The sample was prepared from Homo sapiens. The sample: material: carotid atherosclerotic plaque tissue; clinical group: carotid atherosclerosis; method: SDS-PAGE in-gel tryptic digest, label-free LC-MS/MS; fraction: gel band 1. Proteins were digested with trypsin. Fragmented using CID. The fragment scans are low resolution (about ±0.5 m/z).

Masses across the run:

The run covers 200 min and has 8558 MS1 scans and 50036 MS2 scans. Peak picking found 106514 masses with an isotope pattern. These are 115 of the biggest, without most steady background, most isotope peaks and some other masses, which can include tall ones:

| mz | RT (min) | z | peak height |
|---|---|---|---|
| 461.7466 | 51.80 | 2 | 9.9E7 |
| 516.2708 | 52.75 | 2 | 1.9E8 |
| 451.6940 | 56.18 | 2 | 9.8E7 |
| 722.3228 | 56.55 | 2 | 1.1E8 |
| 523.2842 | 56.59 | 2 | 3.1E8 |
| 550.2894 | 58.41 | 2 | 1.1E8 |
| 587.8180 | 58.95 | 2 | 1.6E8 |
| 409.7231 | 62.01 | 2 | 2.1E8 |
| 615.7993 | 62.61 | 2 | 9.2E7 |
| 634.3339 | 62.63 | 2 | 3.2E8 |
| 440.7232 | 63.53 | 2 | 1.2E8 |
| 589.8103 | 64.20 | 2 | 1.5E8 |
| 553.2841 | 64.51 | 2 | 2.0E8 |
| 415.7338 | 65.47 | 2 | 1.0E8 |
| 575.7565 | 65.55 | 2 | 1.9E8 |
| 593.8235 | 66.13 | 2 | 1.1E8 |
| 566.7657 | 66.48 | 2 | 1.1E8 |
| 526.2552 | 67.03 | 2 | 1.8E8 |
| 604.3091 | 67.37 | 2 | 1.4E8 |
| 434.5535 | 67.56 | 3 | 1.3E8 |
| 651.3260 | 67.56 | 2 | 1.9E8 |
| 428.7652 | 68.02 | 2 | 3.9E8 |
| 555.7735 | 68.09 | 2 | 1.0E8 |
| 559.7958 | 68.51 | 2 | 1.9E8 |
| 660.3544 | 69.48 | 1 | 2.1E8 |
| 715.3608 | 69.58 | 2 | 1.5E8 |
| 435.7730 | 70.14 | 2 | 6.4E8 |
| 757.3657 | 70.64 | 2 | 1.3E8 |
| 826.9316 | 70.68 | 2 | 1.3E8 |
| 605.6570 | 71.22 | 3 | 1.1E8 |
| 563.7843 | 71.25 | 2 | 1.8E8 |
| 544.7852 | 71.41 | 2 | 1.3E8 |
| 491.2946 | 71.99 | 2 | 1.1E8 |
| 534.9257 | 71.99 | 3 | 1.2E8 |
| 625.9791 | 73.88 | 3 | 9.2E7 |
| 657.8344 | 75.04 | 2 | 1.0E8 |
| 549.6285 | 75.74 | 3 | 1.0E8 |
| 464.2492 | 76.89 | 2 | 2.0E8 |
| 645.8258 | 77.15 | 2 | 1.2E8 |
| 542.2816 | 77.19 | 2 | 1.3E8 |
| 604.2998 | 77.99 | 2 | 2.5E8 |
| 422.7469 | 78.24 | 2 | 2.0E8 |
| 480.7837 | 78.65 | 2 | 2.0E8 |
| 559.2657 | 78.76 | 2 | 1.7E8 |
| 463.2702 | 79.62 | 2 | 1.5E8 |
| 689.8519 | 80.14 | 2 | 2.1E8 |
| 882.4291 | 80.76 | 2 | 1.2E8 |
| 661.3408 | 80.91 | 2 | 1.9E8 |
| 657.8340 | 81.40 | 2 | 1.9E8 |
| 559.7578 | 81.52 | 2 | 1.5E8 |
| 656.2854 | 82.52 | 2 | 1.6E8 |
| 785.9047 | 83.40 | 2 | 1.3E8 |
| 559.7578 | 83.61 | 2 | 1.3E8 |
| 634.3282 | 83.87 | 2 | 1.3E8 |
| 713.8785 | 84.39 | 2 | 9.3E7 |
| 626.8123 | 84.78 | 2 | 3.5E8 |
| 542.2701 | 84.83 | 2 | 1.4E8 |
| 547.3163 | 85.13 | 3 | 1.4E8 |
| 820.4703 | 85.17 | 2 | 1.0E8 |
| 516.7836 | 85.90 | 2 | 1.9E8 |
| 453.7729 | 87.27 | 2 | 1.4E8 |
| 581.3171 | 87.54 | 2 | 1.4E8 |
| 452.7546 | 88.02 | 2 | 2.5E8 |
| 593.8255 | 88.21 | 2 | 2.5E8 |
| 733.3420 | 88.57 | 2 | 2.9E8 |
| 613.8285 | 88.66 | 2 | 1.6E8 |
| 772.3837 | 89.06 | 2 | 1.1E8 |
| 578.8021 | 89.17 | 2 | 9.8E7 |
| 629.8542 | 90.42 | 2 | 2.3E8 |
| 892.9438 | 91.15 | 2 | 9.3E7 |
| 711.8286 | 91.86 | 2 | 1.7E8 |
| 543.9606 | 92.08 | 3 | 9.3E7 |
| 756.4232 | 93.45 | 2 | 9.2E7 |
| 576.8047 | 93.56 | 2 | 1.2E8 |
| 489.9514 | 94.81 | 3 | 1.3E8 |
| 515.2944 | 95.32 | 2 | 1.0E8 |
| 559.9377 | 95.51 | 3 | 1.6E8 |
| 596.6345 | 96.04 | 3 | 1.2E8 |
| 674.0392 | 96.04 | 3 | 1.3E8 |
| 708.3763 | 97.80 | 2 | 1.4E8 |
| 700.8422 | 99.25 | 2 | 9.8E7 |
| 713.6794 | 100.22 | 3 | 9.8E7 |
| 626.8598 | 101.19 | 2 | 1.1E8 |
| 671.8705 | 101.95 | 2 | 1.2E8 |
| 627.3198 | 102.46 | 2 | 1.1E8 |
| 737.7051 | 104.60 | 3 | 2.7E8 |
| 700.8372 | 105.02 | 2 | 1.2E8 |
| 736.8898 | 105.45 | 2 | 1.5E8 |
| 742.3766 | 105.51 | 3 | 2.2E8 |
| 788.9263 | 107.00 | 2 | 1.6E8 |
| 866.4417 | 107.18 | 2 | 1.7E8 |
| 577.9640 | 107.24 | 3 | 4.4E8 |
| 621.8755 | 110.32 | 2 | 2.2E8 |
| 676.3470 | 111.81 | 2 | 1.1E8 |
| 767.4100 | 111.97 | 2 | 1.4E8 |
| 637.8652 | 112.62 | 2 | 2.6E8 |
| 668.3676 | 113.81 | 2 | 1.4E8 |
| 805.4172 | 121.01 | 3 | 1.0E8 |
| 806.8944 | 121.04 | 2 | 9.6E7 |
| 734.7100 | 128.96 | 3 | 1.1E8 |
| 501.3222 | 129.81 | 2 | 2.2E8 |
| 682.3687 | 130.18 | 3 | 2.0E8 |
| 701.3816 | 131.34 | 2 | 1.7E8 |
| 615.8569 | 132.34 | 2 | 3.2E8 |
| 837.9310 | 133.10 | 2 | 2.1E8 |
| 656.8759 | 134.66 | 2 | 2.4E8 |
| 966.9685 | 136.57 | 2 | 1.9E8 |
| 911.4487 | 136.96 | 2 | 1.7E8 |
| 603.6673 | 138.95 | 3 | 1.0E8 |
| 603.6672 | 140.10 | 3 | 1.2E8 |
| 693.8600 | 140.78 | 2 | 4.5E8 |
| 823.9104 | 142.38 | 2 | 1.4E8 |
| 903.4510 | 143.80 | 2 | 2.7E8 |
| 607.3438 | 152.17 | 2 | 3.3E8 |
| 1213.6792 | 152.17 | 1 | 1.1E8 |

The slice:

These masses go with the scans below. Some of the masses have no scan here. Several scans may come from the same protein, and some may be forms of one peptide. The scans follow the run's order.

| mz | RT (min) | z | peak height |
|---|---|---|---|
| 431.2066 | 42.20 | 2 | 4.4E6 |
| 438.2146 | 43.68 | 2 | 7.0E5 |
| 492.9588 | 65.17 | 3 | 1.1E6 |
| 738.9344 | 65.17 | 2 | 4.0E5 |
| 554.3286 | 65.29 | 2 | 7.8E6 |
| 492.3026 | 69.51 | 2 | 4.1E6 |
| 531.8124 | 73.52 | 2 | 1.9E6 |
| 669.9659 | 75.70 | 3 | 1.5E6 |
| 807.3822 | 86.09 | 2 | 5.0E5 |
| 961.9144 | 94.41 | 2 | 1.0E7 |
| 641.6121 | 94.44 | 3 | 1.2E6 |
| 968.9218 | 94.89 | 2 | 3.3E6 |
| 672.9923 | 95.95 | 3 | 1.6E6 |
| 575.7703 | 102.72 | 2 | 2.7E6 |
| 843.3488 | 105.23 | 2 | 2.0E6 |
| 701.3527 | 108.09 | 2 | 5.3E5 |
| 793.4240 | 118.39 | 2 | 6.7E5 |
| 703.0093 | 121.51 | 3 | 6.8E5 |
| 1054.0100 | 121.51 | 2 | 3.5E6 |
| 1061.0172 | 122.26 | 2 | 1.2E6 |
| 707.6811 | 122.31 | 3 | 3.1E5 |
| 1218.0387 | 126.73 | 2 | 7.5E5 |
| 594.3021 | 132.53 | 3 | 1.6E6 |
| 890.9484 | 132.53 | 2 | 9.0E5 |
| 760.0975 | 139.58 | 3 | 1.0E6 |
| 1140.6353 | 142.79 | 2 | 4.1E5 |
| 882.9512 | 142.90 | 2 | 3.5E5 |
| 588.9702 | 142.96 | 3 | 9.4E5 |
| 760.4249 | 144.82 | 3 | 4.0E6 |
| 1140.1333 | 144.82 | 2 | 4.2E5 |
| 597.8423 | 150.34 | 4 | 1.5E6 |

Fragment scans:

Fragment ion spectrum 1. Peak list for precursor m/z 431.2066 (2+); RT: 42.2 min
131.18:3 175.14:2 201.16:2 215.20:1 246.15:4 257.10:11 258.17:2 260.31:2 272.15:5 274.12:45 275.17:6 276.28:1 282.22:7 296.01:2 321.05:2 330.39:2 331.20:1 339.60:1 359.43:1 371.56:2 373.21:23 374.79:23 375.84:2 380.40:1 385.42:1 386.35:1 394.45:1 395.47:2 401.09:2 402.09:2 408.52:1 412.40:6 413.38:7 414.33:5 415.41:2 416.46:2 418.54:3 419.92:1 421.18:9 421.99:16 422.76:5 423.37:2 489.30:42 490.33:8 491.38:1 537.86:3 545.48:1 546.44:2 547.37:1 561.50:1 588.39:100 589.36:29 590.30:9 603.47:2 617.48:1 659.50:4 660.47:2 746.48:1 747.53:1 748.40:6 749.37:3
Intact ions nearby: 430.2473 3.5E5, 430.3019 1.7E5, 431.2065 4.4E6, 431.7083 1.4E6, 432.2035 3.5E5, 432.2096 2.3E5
Potential peptides:
#1 IC[+57.0215]VGC[+57.0215]PR - 95%
From: Kininogen-1 (KNG1, P01042)
Marked peaks: y2 at 272.15; y4 at 489.30; y5 at 588.39; y6 at 748.40; y6^2 at 374.79; b2 at 274.12; b3 at 373.21; b5 at 590.30; b2-NH3 at 257.10; b4-H2O at 412.40; a2 at 246.15; precursor-H2O^2 at 421.99; y4 isotope at 490.33; y5 isotope at 589.36; y6 isotope at 749.37

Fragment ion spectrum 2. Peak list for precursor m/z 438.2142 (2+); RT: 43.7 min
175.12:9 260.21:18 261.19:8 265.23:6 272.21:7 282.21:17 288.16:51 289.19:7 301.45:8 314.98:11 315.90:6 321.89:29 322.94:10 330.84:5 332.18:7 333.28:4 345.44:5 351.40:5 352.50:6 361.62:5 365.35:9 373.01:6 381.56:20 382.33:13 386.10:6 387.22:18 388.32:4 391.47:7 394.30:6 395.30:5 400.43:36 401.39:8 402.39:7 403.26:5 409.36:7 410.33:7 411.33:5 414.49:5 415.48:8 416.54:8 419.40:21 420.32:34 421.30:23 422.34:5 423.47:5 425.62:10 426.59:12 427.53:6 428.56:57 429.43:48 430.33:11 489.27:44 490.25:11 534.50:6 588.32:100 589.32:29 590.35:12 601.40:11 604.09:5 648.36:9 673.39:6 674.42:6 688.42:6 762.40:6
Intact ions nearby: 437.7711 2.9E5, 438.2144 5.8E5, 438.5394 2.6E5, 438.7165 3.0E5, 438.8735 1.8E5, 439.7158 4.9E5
Against scan 1, this peptide measures about 14.02 Da heavier. The peaks in common include that scan's y2, y4 and y5. Moved by the same mass: scan 1's b2 to 288.16, b3 to 387.22, y6 to 762.40.
Potential peptides:
#1 IC[+71.0371]VGC[+57.0215]PR - 90%
From: Kininogen-1 (KNG1, P01042)
Marked peaks: y1 at 175.12; y2 at 272.21; y4 at 489.27; y5 at 588.32; y6 at 762.40; b2 at 288.16; b3 at 387.22; a2 at 260.21; b3 isotope at 388.32; y4 isotope at 490.25; y5 isotope at 589.32

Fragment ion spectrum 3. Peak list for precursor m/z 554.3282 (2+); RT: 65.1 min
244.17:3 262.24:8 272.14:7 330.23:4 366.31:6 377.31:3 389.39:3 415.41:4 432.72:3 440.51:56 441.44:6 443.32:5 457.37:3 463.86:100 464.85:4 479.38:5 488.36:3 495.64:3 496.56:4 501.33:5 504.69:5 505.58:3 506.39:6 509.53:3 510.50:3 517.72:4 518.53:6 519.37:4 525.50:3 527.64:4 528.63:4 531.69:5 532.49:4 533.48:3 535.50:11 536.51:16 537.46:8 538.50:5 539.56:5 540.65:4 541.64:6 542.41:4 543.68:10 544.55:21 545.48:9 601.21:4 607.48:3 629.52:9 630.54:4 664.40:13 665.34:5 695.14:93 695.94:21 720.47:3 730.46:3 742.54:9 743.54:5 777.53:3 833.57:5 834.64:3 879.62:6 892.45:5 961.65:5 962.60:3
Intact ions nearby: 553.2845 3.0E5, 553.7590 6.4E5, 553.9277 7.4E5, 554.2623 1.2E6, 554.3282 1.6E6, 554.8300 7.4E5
Potential peptides:
#1 VQ[+0.9840]HIQLLQK - 99%
From: Fibrinogen alpha chain (FGA, P02671)
Marked peaks: y4 at 501.33; y5 at 629.52; y6 at 742.54; y7 at 879.62; y7^2 at 440.51; b3 at 366.31; b4 at 479.38; b5 at 607.48; b6 at 720.47; b7 at 833.57; b8 at 961.65; y5 isotope at 630.54; y6 isotope at 743.54; b7 isotope at 834.64; b8 isotope at 962.60

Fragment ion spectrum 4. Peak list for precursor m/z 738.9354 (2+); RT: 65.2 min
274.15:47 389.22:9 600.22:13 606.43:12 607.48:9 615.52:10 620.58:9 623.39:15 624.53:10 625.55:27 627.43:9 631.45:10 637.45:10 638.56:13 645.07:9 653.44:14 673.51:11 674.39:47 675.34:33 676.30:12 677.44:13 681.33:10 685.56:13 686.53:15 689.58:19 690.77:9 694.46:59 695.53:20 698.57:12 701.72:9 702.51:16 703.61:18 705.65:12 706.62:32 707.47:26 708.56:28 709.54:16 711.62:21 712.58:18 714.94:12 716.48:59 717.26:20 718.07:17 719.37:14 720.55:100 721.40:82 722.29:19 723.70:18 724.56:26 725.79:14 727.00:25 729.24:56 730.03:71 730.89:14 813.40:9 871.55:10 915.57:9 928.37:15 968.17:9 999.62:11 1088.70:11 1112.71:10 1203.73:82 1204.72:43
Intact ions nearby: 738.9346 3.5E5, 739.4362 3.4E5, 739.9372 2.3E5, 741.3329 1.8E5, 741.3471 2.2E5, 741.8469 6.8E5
Potential peptides:
#1 VQHIQLLQKN[+0.9840]VR - 99%
From: Fibrinogen alpha chain (FGA, P02671)
Marked peaks: y2 at 274.15; y3 at 389.22; y7 at 871.55; y8 at 999.62; y9 at 1112.71; y10^2 at 625.55; y11^2 at 689.58; b5 at 606.43; b6 at 719.37; b9 at 1088.70; b10 at 1203.73; y5-H2O at 627.43; precursor-H2O^2 at 730.03; b10 isotope at 1204.72

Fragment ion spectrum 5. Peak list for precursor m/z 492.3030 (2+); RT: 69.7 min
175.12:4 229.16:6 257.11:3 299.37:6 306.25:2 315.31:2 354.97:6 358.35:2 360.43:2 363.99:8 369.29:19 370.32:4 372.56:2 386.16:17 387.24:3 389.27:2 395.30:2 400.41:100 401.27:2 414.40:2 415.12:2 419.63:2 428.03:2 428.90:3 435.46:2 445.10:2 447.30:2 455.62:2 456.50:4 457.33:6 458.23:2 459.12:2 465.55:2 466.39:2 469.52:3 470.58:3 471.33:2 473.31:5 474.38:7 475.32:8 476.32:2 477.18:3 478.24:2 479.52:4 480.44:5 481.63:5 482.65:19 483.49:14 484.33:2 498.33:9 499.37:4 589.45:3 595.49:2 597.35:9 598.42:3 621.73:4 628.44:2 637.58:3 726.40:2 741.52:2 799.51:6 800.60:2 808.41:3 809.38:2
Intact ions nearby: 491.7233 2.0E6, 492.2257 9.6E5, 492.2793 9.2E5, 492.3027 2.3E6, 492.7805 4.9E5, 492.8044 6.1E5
Potential peptides:
#1 RTPEIVLR - 90%
From: Cytochrome P450 4F8 (CYP4F8, P98187)
Marked peaks: y1 at 175.12; b5 at 597.35; y3-H2O at 369.29; b4-H2O at 466.39; b5 isotope at 598.42

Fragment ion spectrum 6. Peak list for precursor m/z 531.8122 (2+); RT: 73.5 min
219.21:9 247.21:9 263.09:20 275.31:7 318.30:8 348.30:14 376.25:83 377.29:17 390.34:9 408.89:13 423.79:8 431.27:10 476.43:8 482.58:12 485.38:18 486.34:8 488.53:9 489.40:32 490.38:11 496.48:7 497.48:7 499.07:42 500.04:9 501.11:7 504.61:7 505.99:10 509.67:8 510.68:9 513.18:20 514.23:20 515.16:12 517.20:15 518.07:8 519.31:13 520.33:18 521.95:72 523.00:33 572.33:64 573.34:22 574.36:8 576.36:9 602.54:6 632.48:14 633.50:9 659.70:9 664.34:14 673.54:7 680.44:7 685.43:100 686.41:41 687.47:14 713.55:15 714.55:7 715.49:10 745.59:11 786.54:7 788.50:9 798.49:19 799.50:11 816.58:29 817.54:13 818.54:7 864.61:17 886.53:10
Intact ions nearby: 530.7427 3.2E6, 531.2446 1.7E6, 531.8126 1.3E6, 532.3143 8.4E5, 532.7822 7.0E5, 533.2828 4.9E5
Potential peptides:
#1 FAVLDLEKK - 70%
#2 FVALDLEKK - 20%
From: Myomesin-3 (MYOM3, Q5VTT5), if the peptide is right
Marked peaks for the first candidate: y2 at 275.31; y4 at 517.20; y5 at 632.48; y6 at 745.59; b2 at 219.21; b3 at 318.30; b4 at 431.27; b7 at 788.50

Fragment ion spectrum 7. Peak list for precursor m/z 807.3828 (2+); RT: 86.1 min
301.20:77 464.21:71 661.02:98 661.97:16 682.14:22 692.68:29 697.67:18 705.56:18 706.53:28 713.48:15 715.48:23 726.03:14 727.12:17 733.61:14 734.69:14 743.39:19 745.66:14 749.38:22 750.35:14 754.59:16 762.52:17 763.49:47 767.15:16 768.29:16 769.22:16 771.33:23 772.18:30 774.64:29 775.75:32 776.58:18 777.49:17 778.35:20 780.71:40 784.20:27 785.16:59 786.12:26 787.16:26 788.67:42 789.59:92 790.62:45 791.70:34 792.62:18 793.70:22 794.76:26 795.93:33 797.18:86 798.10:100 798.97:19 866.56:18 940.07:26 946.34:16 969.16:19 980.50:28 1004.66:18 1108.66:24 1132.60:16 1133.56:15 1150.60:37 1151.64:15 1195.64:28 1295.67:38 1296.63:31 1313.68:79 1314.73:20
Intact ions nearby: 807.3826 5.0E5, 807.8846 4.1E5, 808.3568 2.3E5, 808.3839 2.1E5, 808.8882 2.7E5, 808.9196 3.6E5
Potential peptides:
#1 IASFSQNC[+71.0371]DIYPGK - 65%
From: Kininogen-1 (KNG1, P01042), if the peptide is right
Marked peaks: y3 at 301.20; y4 at 464.21; y7 at 866.56; y8 at 980.50; y9 at 1108.66; y10 at 1195.64; y12^2 at 715.48; b10 at 1150.60; b11 at 1313.68; b10-H2O at 1132.60; b11-H2O at 1295.67; precursor-H2O^2 at 798.10; b10 isotope at 1151.64; b11-H2O isotope at 1296.63; b11 isotope at 1314.73

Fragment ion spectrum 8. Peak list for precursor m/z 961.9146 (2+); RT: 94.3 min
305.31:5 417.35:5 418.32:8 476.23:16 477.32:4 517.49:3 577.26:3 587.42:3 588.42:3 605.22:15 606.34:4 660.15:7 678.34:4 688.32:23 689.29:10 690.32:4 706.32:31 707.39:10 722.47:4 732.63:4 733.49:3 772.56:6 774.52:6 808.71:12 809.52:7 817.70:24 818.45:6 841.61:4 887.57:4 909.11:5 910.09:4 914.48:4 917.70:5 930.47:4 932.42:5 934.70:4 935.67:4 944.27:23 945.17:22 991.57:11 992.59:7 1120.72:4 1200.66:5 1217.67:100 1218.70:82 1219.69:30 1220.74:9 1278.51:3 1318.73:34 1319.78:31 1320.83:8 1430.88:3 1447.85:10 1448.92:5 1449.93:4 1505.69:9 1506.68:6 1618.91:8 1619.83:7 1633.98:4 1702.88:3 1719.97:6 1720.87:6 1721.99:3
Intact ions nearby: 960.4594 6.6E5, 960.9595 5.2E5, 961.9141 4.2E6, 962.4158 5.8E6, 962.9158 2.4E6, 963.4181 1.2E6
Potential peptides:
#1 C[+57.0215]EWETPEGC[+57.0215]EQVLTGK - 99%
From: C4b-binding protein alpha chain (C4BPA, P04003)
Marked peaks: y3 at 305.31; y4 at 418.32; y5 at 517.49; y7 at 774.52; y9 at 991.57; y10 at 1120.72; y11 at 1217.67; y12 at 1318.73; y13 at 1447.85; y14^2 at 817.70; b3 at 476.23; b4 at 605.22; b5 at 706.32; b7 at 932.42; b10 at 1278.51; b12 at 1505.69; b13 at 1618.91; y11-NH3 at 1200.66; y14-H2O^2 at 808.71; b5-H2O at 688.32; b7-H2O at 914.48; b14-NH3 at 1702.88; a4 at 577.26; a5 at 678.34; b3 isotope at 477.32; b4 isotope at 606.34; b5-H2O isotope at 689.29; b5 isotope at 707.39; y9 isotope at 992.59; y11 isotope at 1218.70; y12 isotope at 1319.78; y13 isotope at 1448.92; b12 isotope at 1506.68; b13 isotope at 1619.83

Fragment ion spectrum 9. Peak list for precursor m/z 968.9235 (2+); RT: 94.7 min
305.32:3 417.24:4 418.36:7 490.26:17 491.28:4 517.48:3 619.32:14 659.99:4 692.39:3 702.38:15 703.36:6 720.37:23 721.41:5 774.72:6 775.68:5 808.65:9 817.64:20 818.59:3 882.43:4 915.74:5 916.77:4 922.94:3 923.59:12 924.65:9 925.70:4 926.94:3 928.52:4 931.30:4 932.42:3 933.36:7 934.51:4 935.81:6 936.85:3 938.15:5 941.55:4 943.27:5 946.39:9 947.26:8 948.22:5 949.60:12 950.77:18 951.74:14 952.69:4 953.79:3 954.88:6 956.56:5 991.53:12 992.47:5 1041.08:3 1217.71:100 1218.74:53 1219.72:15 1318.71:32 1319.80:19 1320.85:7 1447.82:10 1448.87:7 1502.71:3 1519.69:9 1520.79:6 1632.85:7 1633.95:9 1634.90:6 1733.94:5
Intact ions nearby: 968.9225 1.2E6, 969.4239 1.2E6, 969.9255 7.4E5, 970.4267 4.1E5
Compared with scan 8, this peptide measures about 14.02 Da heavier. The peaks in common include that scan's y3, y4, y5, y9, y11, y12, y13 and y14^2. Shifted by that mass: scan 8's b3 to 490.26, b4 to 619.32, b5 to 720.37, b7 to 946.39, b12 to 1519.69.
Potential peptides:
#1 C[+57.0215]E[+14.0157]WETPEGC[+57.0215]EQVLTGK - 90%
From: C4b-binding protein alpha chain (C4BPA, P04003)
Marked peaks: y3 at 305.32; y4 at 418.36; y5 at 517.48; y9 at 991.53; y11 at 1217.71; y12 at 1318.71; y12^2 at 659.99; y13 at 1447.82; y14 at 1633.95; y14^2 at 817.64; b3 at 490.26; b4 at 619.32; b5 at 720.37; b7 at 946.39; b12 at 1519.69; b13 at 1632.85; b14 at 1733.94; y14-H2O^2 at 808.65; b5-H2O at 702.38; b7-H2O at 928.52; b12-NH3 at 1502.71; a5 at 692.39; b3 isotope at 491.28; b5 isotope at 721.41; y9 isotope at 992.47; y11 isotope at 1218.74; y12 isotope at 1319.80; y13 isotope at 1448.87; b12 isotope at 1520.79; y14 isotope at 1634.90

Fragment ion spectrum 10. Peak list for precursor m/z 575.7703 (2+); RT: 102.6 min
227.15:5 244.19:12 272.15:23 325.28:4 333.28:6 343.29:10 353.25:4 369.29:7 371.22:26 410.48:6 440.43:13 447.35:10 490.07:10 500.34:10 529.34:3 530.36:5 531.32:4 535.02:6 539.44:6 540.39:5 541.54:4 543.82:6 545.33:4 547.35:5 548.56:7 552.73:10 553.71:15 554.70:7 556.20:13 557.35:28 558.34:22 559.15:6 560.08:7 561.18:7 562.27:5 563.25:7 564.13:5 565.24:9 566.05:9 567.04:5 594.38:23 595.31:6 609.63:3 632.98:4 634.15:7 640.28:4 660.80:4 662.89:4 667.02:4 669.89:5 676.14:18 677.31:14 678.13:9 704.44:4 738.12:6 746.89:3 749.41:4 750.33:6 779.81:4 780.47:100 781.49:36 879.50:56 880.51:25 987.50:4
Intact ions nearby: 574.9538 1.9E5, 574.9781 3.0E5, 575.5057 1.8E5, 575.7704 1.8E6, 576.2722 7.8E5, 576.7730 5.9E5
Potential peptides:
#1 DGVVWM[+15.9949]NWK - 99%
From: Fibrinogen beta chain (FGB, P02675)
Marked peaks: y2 at 333.28; y3 at 447.35; y4 at 594.38; y5 at 780.47; y6 at 879.50; y6^2 at 440.43; y7^2 at 490.07; b3 at 272.15; b4 at 371.22; b5 at 557.35; b6 at 704.44; b4-H2O at 353.25; b8-NH3 at 987.50; a3 at 244.19; a4 at 343.29; a5 at 529.34; y4 isotope at 595.31; y5 isotope at 781.49; y6 isotope at 880.51

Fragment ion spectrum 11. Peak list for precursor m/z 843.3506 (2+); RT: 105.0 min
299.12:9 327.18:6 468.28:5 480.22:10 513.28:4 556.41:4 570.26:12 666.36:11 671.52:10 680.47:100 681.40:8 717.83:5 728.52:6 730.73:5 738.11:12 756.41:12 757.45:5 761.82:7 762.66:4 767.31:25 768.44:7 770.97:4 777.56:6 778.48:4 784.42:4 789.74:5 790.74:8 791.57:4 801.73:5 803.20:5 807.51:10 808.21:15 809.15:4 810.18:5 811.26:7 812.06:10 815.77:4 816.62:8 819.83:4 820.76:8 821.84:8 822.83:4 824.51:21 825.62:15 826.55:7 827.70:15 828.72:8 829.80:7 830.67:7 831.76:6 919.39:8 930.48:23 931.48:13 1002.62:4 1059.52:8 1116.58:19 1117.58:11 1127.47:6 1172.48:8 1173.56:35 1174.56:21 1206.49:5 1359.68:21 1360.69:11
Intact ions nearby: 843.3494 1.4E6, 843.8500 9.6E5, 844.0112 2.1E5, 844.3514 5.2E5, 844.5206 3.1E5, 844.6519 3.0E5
Potential peptides:
#1 YYWGGQ[+0.9840]YTWDM[+15.9949]AK - 98%
From: Fibrinogen beta chain (FGB, P02675)
Marked peaks: y4 at 480.22; y5 at 666.36; y6 at 767.31; y7 at 930.48; y8 at 1059.52; y9 at 1116.58; y10 at 1173.56; y11 at 1359.68; y11^2 at 680.47; b2 at 327.18; b3 at 513.28; b4 at 570.26; b6 at 756.41; b7 at 919.39; b9 at 1206.49; y11-H2O^2 at 671.52; a2 at 299.12; b6 isotope at 757.45; y6 isotope at 768.44; y7 isotope at 931.48; y9 isotope at 1117.58; y10 isotope at 1174.56; y11 isotope at 1360.69

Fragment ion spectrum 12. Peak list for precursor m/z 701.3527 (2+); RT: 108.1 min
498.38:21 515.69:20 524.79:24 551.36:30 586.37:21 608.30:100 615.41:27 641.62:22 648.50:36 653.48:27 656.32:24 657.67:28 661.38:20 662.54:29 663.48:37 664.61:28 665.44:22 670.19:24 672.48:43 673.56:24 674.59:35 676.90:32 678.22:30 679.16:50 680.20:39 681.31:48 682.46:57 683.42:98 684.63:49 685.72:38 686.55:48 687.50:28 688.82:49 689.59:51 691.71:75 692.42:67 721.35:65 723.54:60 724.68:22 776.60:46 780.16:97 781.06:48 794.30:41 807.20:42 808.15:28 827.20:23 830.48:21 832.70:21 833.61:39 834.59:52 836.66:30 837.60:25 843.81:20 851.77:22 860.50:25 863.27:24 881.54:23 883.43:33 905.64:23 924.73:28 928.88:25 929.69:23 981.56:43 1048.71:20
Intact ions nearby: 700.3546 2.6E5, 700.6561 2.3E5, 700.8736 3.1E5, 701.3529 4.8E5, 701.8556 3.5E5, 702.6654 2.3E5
Potential peptides:
#1 SEGFFLIGSTTSR - 99%
From: C4b-binding protein alpha chain (C4BPA, P04003)
Marked peaks: y5 at 551.36; y6 at 608.30; y7 at 721.35; y8 at 834.59; y9 at 981.56; b6 at 681.31; b7 at 794.30; precursor-H2O^2 at 692.42

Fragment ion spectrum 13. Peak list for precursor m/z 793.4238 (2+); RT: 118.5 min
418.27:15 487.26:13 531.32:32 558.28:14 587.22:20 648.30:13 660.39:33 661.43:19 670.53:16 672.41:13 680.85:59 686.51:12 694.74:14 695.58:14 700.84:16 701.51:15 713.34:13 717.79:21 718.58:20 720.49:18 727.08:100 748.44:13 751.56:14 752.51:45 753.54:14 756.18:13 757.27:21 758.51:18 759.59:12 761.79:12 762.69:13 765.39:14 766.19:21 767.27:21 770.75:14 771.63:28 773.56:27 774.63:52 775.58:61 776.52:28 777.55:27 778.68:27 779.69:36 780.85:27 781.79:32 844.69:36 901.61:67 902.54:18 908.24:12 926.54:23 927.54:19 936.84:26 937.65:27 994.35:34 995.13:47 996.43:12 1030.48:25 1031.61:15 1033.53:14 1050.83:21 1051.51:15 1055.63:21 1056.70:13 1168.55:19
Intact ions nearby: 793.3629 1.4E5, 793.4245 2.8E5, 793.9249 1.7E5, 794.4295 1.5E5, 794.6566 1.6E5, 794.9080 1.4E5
Potential peptides:
#1 LSLEIEQLELQRD - 99%
From: C4b-binding protein alpha chain (C4BPA, P04003)
Marked peaks: y3 at 418.27; y4 at 531.32; y5 at 660.39; y6 at 773.56; y7 at 901.61; y8 at 1030.48; b8 at 926.54; b9 at 1055.63; b12^2 at 727.08; y7 isotope at 902.54; y8 isotope at 1031.61; b9 isotope at 1056.70

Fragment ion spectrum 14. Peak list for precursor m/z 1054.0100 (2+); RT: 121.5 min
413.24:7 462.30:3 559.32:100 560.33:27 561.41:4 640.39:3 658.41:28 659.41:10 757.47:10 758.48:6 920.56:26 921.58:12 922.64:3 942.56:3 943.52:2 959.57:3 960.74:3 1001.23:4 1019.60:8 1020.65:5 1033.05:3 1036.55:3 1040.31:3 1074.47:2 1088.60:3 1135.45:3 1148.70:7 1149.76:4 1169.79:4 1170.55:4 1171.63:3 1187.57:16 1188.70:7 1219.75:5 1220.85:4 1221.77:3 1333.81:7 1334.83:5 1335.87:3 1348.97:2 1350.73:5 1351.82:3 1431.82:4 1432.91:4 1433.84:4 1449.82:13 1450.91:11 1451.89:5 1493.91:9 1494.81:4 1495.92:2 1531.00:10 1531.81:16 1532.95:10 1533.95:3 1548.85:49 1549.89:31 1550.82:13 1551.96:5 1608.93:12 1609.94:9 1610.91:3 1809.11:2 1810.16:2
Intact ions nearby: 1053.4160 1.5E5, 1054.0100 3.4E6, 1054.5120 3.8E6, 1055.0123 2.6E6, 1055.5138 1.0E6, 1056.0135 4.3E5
Potential peptides:
#1 LGQSLDC[+57.0215]NAEVYVVPWEK - 99%
From: Kininogen-1 (KNG1, P01042)
Marked peaks: y3 at 462.30; y4 at 559.32; y5 at 658.41; y6 at 757.47; y7 at 920.56; y8 at 1019.60; y9 at 1148.70; y10 at 1219.75; y11 at 1333.81; y12 at 1493.91; y13 at 1608.93; b9 at 959.57; b10 at 1088.60; b11 at 1187.57; b12 at 1350.73; b13 at 1449.82; b14 at 1548.85; y5-H2O at 640.39; b9-NH3 at 942.56; b11-NH3 at 1170.55; b13-H2O at 1431.82; b14-NH3 at 1531.81; y4 isotope at 560.33; y5 isotope at 659.41; y6 isotope at 758.48; y7 isotope at 921.58; b9-NH3 isotope at 943.52; y8 isotope at 1020.65; y9 isotope at 1149.76; b11-NH3 isotope at 1171.63; b11 isotope at 1188.70; y10 isotope at 1220.85; y11 isotope at 1334.83; b12 isotope at 1351.82; b13 isotope at 1450.91; y12 isotope at 1494.81; b14-NH3 isotope at 1532.95; b14 isotope at 1549.89; y13 isotope at 1609.94

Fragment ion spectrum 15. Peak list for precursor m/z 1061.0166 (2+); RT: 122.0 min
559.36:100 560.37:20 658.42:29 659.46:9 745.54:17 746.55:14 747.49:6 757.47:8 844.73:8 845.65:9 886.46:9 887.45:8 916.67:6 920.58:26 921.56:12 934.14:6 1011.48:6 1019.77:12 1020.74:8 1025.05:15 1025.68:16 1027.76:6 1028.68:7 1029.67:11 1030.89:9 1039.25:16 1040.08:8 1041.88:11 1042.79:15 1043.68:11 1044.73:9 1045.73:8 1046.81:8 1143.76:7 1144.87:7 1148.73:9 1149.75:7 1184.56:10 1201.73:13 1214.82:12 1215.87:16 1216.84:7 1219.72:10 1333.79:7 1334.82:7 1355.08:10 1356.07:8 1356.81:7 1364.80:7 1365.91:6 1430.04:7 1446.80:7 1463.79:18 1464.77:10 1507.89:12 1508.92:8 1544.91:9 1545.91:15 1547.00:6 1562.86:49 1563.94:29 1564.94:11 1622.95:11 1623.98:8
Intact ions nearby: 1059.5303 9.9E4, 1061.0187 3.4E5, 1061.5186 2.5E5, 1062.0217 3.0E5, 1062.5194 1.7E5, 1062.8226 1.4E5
Compared with scan 14, this peptide measures about 14.01 Da heavier. The peaks in common include that scan's y4, y5, y6, y7, y8, y9, y10 and y11. Shifted by that mass: scan 14's b12 to 1364.80, b13 to 1463.79, b14 to 1562.86, y12 to 1507.89, y13 to 1622.95.
Potential peptides:
#1 LGQSLDC[+71.0371]NAEVYVVPWEK - 90%
From: Kininogen-1 (KNG1, P01042)
Marked peaks: y4 at 559.36; y5 at 658.42; y6 at 757.47; y7 at 920.58; y8 at 1019.77; y9 at 1148.73; y10 at 1219.72; y11 at 1333.79; y12 at 1507.89; y13 at 1622.95; b12 at 1364.80; b13 at 1463.79; b14 at 1562.86; b11-NH3 at 1184.56; b13-NH3 at 1446.80; b14-H2O at 1544.91; b14-NH3 at 1545.91; b11 or y10-H2O at 1201.73; y4 isotope at 560.37; y5 isotope at 659.46; y7 isotope at 921.56; y8 isotope at 1020.74; y9 isotope at 1149.75; y11 isotope at 1334.82; b12 isotope at 1365.91; b13 isotope at 1464.77; y12 isotope at 1508.92; b14-NH3 isotope at 1547.00; b14 isotope at 1563.94; y13 isotope at 1623.98

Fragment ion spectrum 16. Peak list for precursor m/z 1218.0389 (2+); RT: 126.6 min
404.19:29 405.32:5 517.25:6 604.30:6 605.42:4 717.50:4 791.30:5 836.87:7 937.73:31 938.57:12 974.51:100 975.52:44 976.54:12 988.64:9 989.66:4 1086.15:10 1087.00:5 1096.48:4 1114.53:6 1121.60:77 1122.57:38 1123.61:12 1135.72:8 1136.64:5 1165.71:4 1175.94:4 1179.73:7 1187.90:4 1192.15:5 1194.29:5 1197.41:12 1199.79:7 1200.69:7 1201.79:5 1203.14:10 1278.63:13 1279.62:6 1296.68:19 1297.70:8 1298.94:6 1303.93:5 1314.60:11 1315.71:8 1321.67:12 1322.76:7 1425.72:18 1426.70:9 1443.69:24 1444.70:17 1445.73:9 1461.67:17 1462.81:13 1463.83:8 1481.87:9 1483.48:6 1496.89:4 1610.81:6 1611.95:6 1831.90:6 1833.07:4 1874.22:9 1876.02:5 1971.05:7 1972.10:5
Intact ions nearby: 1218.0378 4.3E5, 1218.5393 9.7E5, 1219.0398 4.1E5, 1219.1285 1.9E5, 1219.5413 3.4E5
Potential peptides:
#1 TYTVGC[+57.0215]E[+14.0157]EC[+57.0215]TVFPC[+57.0215]LSIPC[+57.0215]K - 75%
#2 TYTVGC[+57.0215]EE[+14.0157]C[+57.0215]TVFPC[+57.0215]LSIPC[+57.0215]K - 10%
From: Metalloproteinase inhibitor 1 (TIMP1, P01033)
Marked peaks for the first candidate: y3 at 404.19; y4 at 517.25; y5 at 604.30; y6 at 717.50; y8 at 974.51; y9 at 1121.60; y11 at 1321.67; y12 at 1481.87; y13 at 1610.81; y18^2 at 1086.15; b9 at 1114.53; b11 at 1314.60; b12 at 1461.67; b15 at 1831.90; b9-H2O at 1096.48; b10-H2O at 1197.41; b11-H2O at 1296.68; b12-H2O at 1443.69; y3 isotope at 405.32; y8 isotope at 975.52; y9 isotope at 1122.57; b11-H2O isotope at 1297.70; b11 isotope at 1315.71; y11 isotope at 1322.76; b12-H2O isotope at 1444.70; b12 isotope at 1462.81; y13 isotope at 1611.95; b15 isotope at 1833.07

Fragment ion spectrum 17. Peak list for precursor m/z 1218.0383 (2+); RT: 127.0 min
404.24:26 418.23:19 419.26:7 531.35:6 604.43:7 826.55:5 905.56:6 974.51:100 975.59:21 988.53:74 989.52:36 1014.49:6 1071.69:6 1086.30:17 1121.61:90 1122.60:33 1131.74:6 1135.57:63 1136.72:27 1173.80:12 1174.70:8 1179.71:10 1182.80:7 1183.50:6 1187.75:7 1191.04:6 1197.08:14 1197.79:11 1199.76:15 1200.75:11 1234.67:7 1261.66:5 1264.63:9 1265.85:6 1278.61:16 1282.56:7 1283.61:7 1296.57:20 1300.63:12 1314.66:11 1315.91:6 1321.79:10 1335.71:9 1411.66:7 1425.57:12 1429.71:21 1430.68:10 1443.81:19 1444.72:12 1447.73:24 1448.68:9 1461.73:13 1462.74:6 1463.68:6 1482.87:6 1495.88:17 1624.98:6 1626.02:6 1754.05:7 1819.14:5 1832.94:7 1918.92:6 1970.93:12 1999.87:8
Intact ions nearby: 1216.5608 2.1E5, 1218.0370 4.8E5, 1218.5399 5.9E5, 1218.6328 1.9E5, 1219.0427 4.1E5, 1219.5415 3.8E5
Potential peptides:
#1 TYTVGC[+57.0215]EEC[+57.0215]TVFPC[+57.0215]LSIPC[+71.0371]K - 75%
From: Metalloproteinase inhibitor 1 (TIMP1, P01033), if the peptide is right
Marked peaks: y3 at 418.23; y4 at 531.35; y8 at 988.53; y9 at 1135.57; y10 at 1234.67; y11 at 1335.71; y12 at 1495.88; y13 at 1624.98; y14 at 1754.05; y16 at 1970.93; y18^2 at 1086.30; b11 at 1300.63; b12 at 1447.73; b10-H2O at 1183.50; b11-H2O at 1282.56; b11-NH3 at 1283.61; b12-H2O at 1429.71; b17-H2O at 1999.87; y3 isotope at 419.26; y8 isotope at 989.52; y9 isotope at 1136.72; b12-H2O isotope at 1430.68; b12 isotope at 1448.68; y13 isotope at 1626.02

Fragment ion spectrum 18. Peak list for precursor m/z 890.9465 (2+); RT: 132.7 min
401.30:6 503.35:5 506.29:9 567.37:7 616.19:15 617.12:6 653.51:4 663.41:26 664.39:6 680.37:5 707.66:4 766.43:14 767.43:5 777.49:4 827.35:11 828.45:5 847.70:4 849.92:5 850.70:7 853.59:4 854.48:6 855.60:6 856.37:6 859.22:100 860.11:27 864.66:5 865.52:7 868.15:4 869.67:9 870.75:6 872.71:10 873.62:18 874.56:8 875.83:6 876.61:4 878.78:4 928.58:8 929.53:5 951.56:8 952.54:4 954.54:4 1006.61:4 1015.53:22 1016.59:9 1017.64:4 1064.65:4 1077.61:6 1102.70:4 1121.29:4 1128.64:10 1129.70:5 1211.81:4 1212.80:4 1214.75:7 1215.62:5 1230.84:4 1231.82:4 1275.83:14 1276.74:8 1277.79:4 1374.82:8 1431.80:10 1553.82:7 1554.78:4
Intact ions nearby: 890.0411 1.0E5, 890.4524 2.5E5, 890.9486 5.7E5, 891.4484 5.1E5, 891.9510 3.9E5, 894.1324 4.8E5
Potential peptides:
#1 KVYDFLSTFITSGM[+15.9949]R - 99%
From: Phospholipid transfer protein (PLTP, P55058)
Marked peaks: y5 at 567.37; y6 at 680.37; y8 at 928.58; y9 at 1015.53; y10 at 1128.64; y11 at 1275.83; y13 at 1553.82; y13^2 at 777.49; b4 at 506.29; b5 at 653.51; b6 at 766.43; b7 at 853.59; b8 at 954.54; b10 at 1214.75; y6-NH3 at 663.41; a12 at 1374.82; a13 at 1431.80; y7 or y14^2 at 827.35; y6-NH3 isotope at 664.39; b6 isotope at 767.43; y8 isotope at 929.53; y9 isotope at 1016.59; y10 isotope at 1129.70; b10 isotope at 1215.62; y11 isotope at 1276.74; y13 isotope at 1554.78

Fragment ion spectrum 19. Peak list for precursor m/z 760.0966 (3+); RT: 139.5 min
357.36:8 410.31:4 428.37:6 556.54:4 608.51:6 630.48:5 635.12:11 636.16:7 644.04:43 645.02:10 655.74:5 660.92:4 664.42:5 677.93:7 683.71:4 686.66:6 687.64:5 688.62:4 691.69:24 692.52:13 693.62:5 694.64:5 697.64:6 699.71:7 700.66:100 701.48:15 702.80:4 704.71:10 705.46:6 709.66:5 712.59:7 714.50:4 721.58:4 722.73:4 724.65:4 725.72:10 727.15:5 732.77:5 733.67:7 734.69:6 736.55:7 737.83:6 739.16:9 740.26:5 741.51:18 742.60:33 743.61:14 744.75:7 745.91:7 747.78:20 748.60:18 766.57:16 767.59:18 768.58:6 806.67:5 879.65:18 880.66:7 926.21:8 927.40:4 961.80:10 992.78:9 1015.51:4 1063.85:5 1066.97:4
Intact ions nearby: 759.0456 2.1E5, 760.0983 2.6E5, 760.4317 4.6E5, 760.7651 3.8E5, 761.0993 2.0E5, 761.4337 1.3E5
Potential peptides:
#1 IYSNHSALESLALIPLQAPLK - 99%
From: Phospholipid transfer protein (PLTP, P55058)
Marked peaks: y3 at 357.36; y4 at 428.37; y5 at 556.54; y7 at 766.57; y8 at 879.65; y9 at 992.78; y10 at 1063.85; b9 at 1015.51; b11^2 at 608.51; b12^2 at 644.04; b13^2 at 700.66; b17^2 at 926.21; b18^2 at 961.80; b12-H2O^2 at 635.12; b13-H2O^2 at 691.69; y8 isotope at 880.66

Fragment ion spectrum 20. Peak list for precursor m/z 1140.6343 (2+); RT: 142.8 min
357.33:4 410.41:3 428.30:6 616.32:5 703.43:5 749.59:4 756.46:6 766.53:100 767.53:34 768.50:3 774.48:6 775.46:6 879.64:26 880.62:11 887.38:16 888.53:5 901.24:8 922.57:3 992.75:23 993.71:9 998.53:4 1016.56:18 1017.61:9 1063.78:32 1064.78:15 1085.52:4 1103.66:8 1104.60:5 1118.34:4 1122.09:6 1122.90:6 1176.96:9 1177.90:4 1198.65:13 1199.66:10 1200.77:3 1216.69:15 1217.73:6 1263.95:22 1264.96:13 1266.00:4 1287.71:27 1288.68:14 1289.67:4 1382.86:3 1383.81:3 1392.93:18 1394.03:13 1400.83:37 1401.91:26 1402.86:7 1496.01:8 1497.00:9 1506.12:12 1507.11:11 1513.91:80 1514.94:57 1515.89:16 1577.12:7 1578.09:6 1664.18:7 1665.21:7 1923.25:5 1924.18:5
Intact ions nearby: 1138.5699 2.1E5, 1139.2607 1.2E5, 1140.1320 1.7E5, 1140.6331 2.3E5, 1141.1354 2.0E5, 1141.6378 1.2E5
Potential peptides:
#1 IYSN[+0.9840]HSALESLALIPLQAPLK picked at isotope +1 - 90%
From: Phospholipid transfer protein (PLTP, P55058)
Marked peaks: y3 at 357.33; y4 at 428.30; y7 at 766.53; y8 at 879.64; y9 at 992.75; y10 at 1063.78; y11 at 1176.96; y12 at 1263.95; y13 at 1392.93; y14 at 1506.12; y15 at 1577.12; y16 at 1664.18; y17^2 at 901.24; b5 at 616.32; b6 at 703.43; b7 at 774.48; b8 at 887.38; b9 at 1016.56; b10 at 1103.66; b11 at 1216.69; b12 at 1287.71; b13 at 1400.83; b14 at 1513.91; b18 at 1923.25; y4-H2O at 410.41; y7-NH3 at 749.59; b7-H2O at 756.46; b9-H2O at 998.53; b10-H2O at 1085.52; b11-H2O at 1198.65; b13-H2O at 1382.86; b14-H2O at 1496.01; y7 isotope at 767.53; y8 isotope at 880.62; b8 isotope at 888.53; y9 isotope at 993.71; b9 isotope at 1017.61; y10 isotope at 1064.78; b10 isotope at 1104.60; y11 isotope at 1177.90; b11 isotope at 1217.73; y12 isotope at 1264.96; b12 isotope at 1288.68; y13 isotope at 1394.03; b13 isotope at 1401.91; y14 isotope at 1507.11; b14 isotope at 1514.94; y15 isotope at 1578.09; y16 isotope at 1665.21; b18 isotope at 1924.18

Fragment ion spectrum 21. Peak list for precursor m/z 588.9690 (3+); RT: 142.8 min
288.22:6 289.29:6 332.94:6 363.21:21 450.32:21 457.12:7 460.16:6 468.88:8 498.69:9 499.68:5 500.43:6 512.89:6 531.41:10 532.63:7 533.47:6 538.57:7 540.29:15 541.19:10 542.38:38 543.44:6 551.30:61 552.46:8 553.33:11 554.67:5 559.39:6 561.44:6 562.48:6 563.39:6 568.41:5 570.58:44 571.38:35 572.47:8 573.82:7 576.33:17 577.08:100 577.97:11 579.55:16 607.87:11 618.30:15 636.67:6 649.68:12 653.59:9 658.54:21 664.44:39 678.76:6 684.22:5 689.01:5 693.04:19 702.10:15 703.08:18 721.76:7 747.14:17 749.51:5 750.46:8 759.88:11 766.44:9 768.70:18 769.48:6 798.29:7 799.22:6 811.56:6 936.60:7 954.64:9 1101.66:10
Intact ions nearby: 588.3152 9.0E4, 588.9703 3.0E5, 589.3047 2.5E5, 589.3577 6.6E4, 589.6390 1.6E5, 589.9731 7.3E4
Against scan 18, this peptide measures about 15.99 Da lighter. Shared peaks include scan 18's b6 and b8. Moved by the same mass: that scan's y5 to 551.30, y6 to 664.44.
Potential peptides:
#1 KVYDFLSTFITSGMR - 99%
From: Phospholipid transfer protein (PLTP, P55058)
Marked peaks: y3 at 363.21; y4 at 450.32; y5 at 551.30; y6 at 664.44; y6^2 at 332.94; y7 at 811.56; y9^2 at 500.43; b6 at 766.44; b8 at 954.64; b9 at 1101.66; b10^2 at 607.87; b11^2 at 658.54; b12^2 at 702.10; y2-H2O at 288.22; b6-NH3 at 749.51; b8-H2O at 936.60; b8-H2O^2 at 468.88; b9-H2O^2 at 542.38; b12-H2O^2 at 693.04; y5 isotope at 552.46

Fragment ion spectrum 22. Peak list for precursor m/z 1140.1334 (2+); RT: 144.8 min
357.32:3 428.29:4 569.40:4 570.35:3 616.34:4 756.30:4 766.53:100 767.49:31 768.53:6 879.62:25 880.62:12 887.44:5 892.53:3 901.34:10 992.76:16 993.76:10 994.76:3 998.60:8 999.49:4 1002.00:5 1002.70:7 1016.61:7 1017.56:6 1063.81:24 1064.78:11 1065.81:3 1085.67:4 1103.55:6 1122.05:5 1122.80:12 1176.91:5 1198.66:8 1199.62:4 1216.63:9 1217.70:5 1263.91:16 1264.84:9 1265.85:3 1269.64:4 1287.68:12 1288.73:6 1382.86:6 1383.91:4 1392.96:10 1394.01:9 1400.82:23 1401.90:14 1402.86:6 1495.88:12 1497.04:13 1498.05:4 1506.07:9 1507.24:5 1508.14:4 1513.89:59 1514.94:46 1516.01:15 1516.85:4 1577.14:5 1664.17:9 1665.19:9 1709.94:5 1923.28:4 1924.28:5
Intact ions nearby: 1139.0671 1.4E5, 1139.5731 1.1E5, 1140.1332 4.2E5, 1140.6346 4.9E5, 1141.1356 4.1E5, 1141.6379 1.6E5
Compared with scan 19, this peptide measures about 0.98 Da heavier. The peaks in common include that scan's y3, y4, y7, y8, y9 and y10.
Potential peptides:
#1 IYSN[+0.9840]HSALESLALIPLQAPLK - 95%
From: Phospholipid transfer protein (PLTP, P55058)
Marked peaks: y3 at 357.32; y4 at 428.29; y7 at 766.53; y8 at 879.62; y9 at 992.76; y10 at 1063.81; y11 at 1176.91; y12 at 1263.91; y13 at 1392.96; y14 at 1506.07; y15 at 1577.14; y16 at 1664.17; y17^2 at 901.34; b5 at 616.34; b8 at 887.44; b9 at 1016.61; b10 at 1103.55; b11 at 1216.63; b12 at 1287.68; b13 at 1400.82; b14 at 1513.89; b18 at 1923.28; b7-H2O at 756.30; b9-H2O at 998.60; b10-H2O at 1085.67; b11-H2O at 1198.66; b12-H2O at 1269.64; b13-H2O at 1382.86; b14-H2O at 1495.88; y7 isotope at 767.49; y8 isotope at 880.62; y9 isotope at 993.76; y10 isotope at 1064.78; b11 isotope at 1217.70; y12 isotope at 1264.84; b12 isotope at 1288.73; y13 isotope at 1394.01; b13 isotope at 1401.90; y14 isotope at 1507.24; b14 isotope at 1514.94; y16 isotope at 1665.19; b18 isotope at 1924.28

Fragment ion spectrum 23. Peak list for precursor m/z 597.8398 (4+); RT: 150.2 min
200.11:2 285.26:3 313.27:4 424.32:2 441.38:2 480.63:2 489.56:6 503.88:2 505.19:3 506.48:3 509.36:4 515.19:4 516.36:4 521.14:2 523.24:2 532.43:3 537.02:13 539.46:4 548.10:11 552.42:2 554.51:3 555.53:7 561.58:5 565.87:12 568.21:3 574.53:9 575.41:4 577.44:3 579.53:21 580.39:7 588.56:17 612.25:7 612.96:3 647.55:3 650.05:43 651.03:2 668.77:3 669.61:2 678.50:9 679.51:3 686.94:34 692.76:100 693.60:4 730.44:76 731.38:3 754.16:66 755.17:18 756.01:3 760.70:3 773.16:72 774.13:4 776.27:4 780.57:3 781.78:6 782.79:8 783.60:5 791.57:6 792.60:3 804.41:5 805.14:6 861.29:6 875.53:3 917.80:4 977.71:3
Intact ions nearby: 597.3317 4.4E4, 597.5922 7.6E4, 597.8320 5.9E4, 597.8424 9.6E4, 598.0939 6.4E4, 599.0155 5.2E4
Potential peptides:
#1 AGALQLLLVGDKVPHDLDMLLR picked at isotope +1 - 85%
From: Phospholipid transfer protein (PLTP, P55058)
Marked peaks: y4 at 532.43; y7 at 875.53; y14^2 at 804.41; y14^3 at 537.02; y15^3 at 574.53; y17^3 at 650.05; y18^3 at 692.76; y19^3 at 730.44; y20^3 at 754.16; y21^3 at 773.16; b3 at 200.11; b4 at 313.27; b5 at 441.38; b8 at 780.57

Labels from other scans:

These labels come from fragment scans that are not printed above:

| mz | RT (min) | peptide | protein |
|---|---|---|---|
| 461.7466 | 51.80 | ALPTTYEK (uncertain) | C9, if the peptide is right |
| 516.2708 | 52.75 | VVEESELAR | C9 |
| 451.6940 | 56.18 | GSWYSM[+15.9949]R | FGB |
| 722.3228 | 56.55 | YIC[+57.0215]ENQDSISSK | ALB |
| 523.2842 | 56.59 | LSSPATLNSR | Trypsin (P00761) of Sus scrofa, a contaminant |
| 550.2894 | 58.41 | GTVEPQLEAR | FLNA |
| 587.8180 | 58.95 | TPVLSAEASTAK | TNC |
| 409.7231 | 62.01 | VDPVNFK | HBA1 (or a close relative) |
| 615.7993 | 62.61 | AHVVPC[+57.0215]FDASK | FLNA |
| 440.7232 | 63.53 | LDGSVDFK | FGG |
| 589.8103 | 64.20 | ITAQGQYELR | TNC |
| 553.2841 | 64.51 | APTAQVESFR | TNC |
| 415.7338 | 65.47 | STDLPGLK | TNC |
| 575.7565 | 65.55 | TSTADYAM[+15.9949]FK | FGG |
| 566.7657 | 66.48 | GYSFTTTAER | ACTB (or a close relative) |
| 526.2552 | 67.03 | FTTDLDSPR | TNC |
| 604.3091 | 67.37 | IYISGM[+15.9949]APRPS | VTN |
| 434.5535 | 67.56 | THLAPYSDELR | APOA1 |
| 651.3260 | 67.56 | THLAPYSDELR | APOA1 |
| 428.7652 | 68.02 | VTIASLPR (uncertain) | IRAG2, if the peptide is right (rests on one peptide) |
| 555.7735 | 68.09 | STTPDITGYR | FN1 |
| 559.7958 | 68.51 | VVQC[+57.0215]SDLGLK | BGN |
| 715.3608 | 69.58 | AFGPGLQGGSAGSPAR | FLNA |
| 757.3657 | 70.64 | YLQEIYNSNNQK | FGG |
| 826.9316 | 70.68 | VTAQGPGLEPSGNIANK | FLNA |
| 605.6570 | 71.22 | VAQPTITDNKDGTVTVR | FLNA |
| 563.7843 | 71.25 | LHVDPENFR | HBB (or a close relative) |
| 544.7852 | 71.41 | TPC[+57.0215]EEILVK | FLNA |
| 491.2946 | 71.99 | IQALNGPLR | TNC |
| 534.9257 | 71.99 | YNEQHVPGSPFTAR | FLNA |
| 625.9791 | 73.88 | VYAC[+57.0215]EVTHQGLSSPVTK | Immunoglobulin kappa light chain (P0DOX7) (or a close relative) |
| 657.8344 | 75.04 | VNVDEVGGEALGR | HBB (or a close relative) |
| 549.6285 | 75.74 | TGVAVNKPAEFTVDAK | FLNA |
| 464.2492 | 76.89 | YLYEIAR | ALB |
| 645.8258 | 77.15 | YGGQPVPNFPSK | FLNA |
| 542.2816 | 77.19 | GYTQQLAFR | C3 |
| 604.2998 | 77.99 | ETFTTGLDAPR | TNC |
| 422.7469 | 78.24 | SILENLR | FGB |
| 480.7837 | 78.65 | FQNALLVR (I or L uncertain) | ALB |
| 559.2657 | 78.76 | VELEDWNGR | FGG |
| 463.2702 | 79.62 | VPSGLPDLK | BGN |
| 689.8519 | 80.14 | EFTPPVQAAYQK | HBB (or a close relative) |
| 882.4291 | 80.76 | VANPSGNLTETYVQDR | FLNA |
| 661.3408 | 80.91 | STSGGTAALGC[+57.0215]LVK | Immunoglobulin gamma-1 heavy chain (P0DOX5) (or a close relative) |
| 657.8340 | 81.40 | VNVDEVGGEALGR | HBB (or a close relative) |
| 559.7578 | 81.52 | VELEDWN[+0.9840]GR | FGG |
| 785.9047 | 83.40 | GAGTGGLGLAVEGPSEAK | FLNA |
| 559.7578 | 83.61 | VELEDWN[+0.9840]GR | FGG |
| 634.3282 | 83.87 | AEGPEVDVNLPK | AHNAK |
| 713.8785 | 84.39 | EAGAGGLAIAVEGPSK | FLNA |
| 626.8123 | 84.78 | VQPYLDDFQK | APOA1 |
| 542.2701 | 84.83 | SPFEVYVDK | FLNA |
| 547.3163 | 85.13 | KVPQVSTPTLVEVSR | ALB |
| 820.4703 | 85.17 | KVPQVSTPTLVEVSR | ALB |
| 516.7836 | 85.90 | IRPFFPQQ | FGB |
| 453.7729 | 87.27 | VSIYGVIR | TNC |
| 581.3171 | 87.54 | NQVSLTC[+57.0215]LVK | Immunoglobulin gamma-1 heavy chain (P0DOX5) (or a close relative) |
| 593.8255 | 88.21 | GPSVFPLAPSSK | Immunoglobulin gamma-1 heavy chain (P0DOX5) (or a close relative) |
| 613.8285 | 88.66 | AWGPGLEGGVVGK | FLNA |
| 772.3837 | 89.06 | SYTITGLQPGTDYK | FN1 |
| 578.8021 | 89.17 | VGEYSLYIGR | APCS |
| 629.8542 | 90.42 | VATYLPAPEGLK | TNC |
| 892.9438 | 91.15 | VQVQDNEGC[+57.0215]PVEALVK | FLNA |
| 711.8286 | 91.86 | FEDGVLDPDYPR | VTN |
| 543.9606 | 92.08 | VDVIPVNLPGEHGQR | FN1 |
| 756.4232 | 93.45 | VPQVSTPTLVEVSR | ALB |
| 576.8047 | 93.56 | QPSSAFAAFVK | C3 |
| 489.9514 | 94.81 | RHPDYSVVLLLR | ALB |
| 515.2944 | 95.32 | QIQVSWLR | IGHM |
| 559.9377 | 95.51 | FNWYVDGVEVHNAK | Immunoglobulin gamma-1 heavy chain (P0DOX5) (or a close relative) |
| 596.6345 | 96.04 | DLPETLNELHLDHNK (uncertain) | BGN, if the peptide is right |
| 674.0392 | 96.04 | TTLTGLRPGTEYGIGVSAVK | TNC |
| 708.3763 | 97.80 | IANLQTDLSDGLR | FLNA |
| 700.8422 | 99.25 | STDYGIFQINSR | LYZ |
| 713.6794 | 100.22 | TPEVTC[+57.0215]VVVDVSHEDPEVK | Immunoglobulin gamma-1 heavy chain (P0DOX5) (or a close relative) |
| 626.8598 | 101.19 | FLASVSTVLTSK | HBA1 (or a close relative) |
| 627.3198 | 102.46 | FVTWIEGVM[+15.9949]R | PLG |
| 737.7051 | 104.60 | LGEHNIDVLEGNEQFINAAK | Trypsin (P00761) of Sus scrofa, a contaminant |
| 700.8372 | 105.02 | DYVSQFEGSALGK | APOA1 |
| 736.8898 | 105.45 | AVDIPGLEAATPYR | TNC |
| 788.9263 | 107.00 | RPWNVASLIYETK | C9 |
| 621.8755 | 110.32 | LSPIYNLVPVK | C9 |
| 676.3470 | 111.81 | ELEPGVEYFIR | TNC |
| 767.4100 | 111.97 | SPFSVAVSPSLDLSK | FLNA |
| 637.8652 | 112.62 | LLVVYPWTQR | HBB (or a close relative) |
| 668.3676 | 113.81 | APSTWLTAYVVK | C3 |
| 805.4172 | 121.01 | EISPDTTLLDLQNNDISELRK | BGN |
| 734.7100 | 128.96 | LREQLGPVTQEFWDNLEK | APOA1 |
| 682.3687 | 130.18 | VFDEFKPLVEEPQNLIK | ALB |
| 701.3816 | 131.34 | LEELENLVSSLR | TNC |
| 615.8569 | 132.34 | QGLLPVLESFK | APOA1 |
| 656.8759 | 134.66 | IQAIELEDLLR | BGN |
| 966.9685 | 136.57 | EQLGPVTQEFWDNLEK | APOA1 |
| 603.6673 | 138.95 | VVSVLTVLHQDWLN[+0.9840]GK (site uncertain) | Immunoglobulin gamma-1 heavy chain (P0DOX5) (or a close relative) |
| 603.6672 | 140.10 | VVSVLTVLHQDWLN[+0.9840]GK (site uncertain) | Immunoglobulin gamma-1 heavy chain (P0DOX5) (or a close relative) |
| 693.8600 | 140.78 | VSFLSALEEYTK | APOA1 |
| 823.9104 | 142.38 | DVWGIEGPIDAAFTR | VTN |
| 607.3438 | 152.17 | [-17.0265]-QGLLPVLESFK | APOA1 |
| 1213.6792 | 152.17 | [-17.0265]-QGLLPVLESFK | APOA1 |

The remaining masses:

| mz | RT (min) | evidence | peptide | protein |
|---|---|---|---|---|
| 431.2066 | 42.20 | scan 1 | IC[+57.0215]VGC[+57.0215]PR | KNG1 |
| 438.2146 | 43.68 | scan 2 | IC[+71.0371]VGC[+57.0215]PR | KNG1 |
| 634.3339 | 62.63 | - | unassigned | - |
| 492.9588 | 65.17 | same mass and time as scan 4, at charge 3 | VQHIQLLQKN[+0.9840]VR | FGA |
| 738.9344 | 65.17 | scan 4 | VQHIQLLQKN[+0.9840]VR | FGA |
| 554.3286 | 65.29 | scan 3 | VQ[+0.9840]HIQLLQK | FGA |
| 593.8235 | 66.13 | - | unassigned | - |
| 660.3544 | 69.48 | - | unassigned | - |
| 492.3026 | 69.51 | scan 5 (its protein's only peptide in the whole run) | RTPEIVLR | CYP4F8 (rests on one peptide) |
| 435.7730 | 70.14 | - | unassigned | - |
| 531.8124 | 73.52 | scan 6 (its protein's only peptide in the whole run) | FAVLDLEKK (uncertain) | MYOM3, if the peptide is right (rests on one peptide) |
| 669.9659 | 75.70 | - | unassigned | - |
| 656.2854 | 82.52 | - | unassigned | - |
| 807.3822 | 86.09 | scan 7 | IASFSQNC[+71.0371]DIYPGK (uncertain) | KNG1, if the peptide is right |
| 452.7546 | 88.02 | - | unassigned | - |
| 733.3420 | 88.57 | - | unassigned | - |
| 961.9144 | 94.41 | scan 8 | C[+57.0215]EWETPEGC[+57.0215]EQVLTGK | C4BPA |
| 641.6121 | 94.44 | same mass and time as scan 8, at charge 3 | C[+57.0215]EWETPEGC[+57.0215]EQVLTGK | C4BPA |
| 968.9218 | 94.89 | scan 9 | C[+57.0215]E[+14.0157]WETPEGC[+57.0215]EQVLTGK | C4BPA |
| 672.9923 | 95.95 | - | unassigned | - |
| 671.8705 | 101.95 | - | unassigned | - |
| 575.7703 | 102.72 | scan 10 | DGVVWM[+15.9949]NWK | FGB |
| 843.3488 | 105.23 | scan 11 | YYWGGQ[+0.9840]YTWDM[+15.9949]AK | FGB |
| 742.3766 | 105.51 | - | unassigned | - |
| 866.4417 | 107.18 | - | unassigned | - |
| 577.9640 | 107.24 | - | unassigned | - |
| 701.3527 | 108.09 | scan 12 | SEGFFLIGSTTSR | C4BPA |
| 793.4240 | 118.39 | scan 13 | LSLEIEQLELQRD | C4BPA |
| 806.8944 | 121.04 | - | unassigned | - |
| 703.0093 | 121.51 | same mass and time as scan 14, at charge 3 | LGQSLDC[+57.0215]NAEVYVVPWEK | KNG1 |
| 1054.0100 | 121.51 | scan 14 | LGQSLDC[+57.0215]NAEVYVVPWEK | KNG1 |
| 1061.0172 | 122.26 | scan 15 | LGQSLDC[+71.0371]NAEVYVVPWEK | KNG1 |
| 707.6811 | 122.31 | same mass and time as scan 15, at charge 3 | LGQSLDC[+71.0371]NAEVYVVPWEK | KNG1 |
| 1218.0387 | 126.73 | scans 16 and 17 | TYTVGC[+57.0215]E[+14.0157]EC[+57.0215]TVFPC[+57.0215]LSIPC[+57.0215]K (site uncertain) | TIMP1 |
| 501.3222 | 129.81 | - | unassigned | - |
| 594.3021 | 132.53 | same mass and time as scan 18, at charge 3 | KVYDFLSTFITSGM[+15.9949]R | PLTP |
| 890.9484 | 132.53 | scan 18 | KVYDFLSTFITSGM[+15.9949]R | PLTP |
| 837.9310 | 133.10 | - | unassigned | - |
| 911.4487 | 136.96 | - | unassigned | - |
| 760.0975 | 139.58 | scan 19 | IYSNHSALESLALIPLQAPLK | PLTP |
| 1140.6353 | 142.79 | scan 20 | IYSN[+0.9840]HSALESLALIPLQAPLK picked at isotope +1 | PLTP |
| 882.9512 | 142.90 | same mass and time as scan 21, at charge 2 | KVYDFLSTFITSGMR | PLTP |
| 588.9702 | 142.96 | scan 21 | KVYDFLSTFITSGMR | PLTP |
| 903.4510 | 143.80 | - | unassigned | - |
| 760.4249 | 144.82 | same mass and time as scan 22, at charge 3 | IYSN[+0.9840]HSALESLALIPLQAPLK | PLTP |
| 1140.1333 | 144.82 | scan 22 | IYSN[+0.9840]HSALESLALIPLQAPLK | PLTP |
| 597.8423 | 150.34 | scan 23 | AGALQLLLVGDKVPHDLDMLLR picked at isotope +1 | PLTP |

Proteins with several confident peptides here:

- Scans 1, 2, 14 and 15: 2 peptides of Kininogen-1 (KNG1, P01042). These scans cover residues 263-269 and 345-362 of its 644 residues. Scan 7 may belong here too.
- Scans 3 and 4: 2 peptides of Fibrinogen alpha chain (FGA, P02671). These scans cover residues 149-160 of its 866 residues.
- Scans 8, 9, 12 and 13: 3 peptides of C4b-binding protein alpha chain (C4BPA, P04003). These scans cover residues 141-153, 538-553 and 574-586 of its 597 residues.
- Scans 10 and 11: 2 peptides of Fibrinogen beta chain (FGB, P02675). These scans cover residues 446-458 and 463-471 of its 491 residues.
- Scans 18, 19, 20, 21, 22 and 23: 3 peptides of Phospholipid transfer protein (PLTP, P55058). These scans cover residues 163-177, 283-304 and 395-415 of its 493 residues.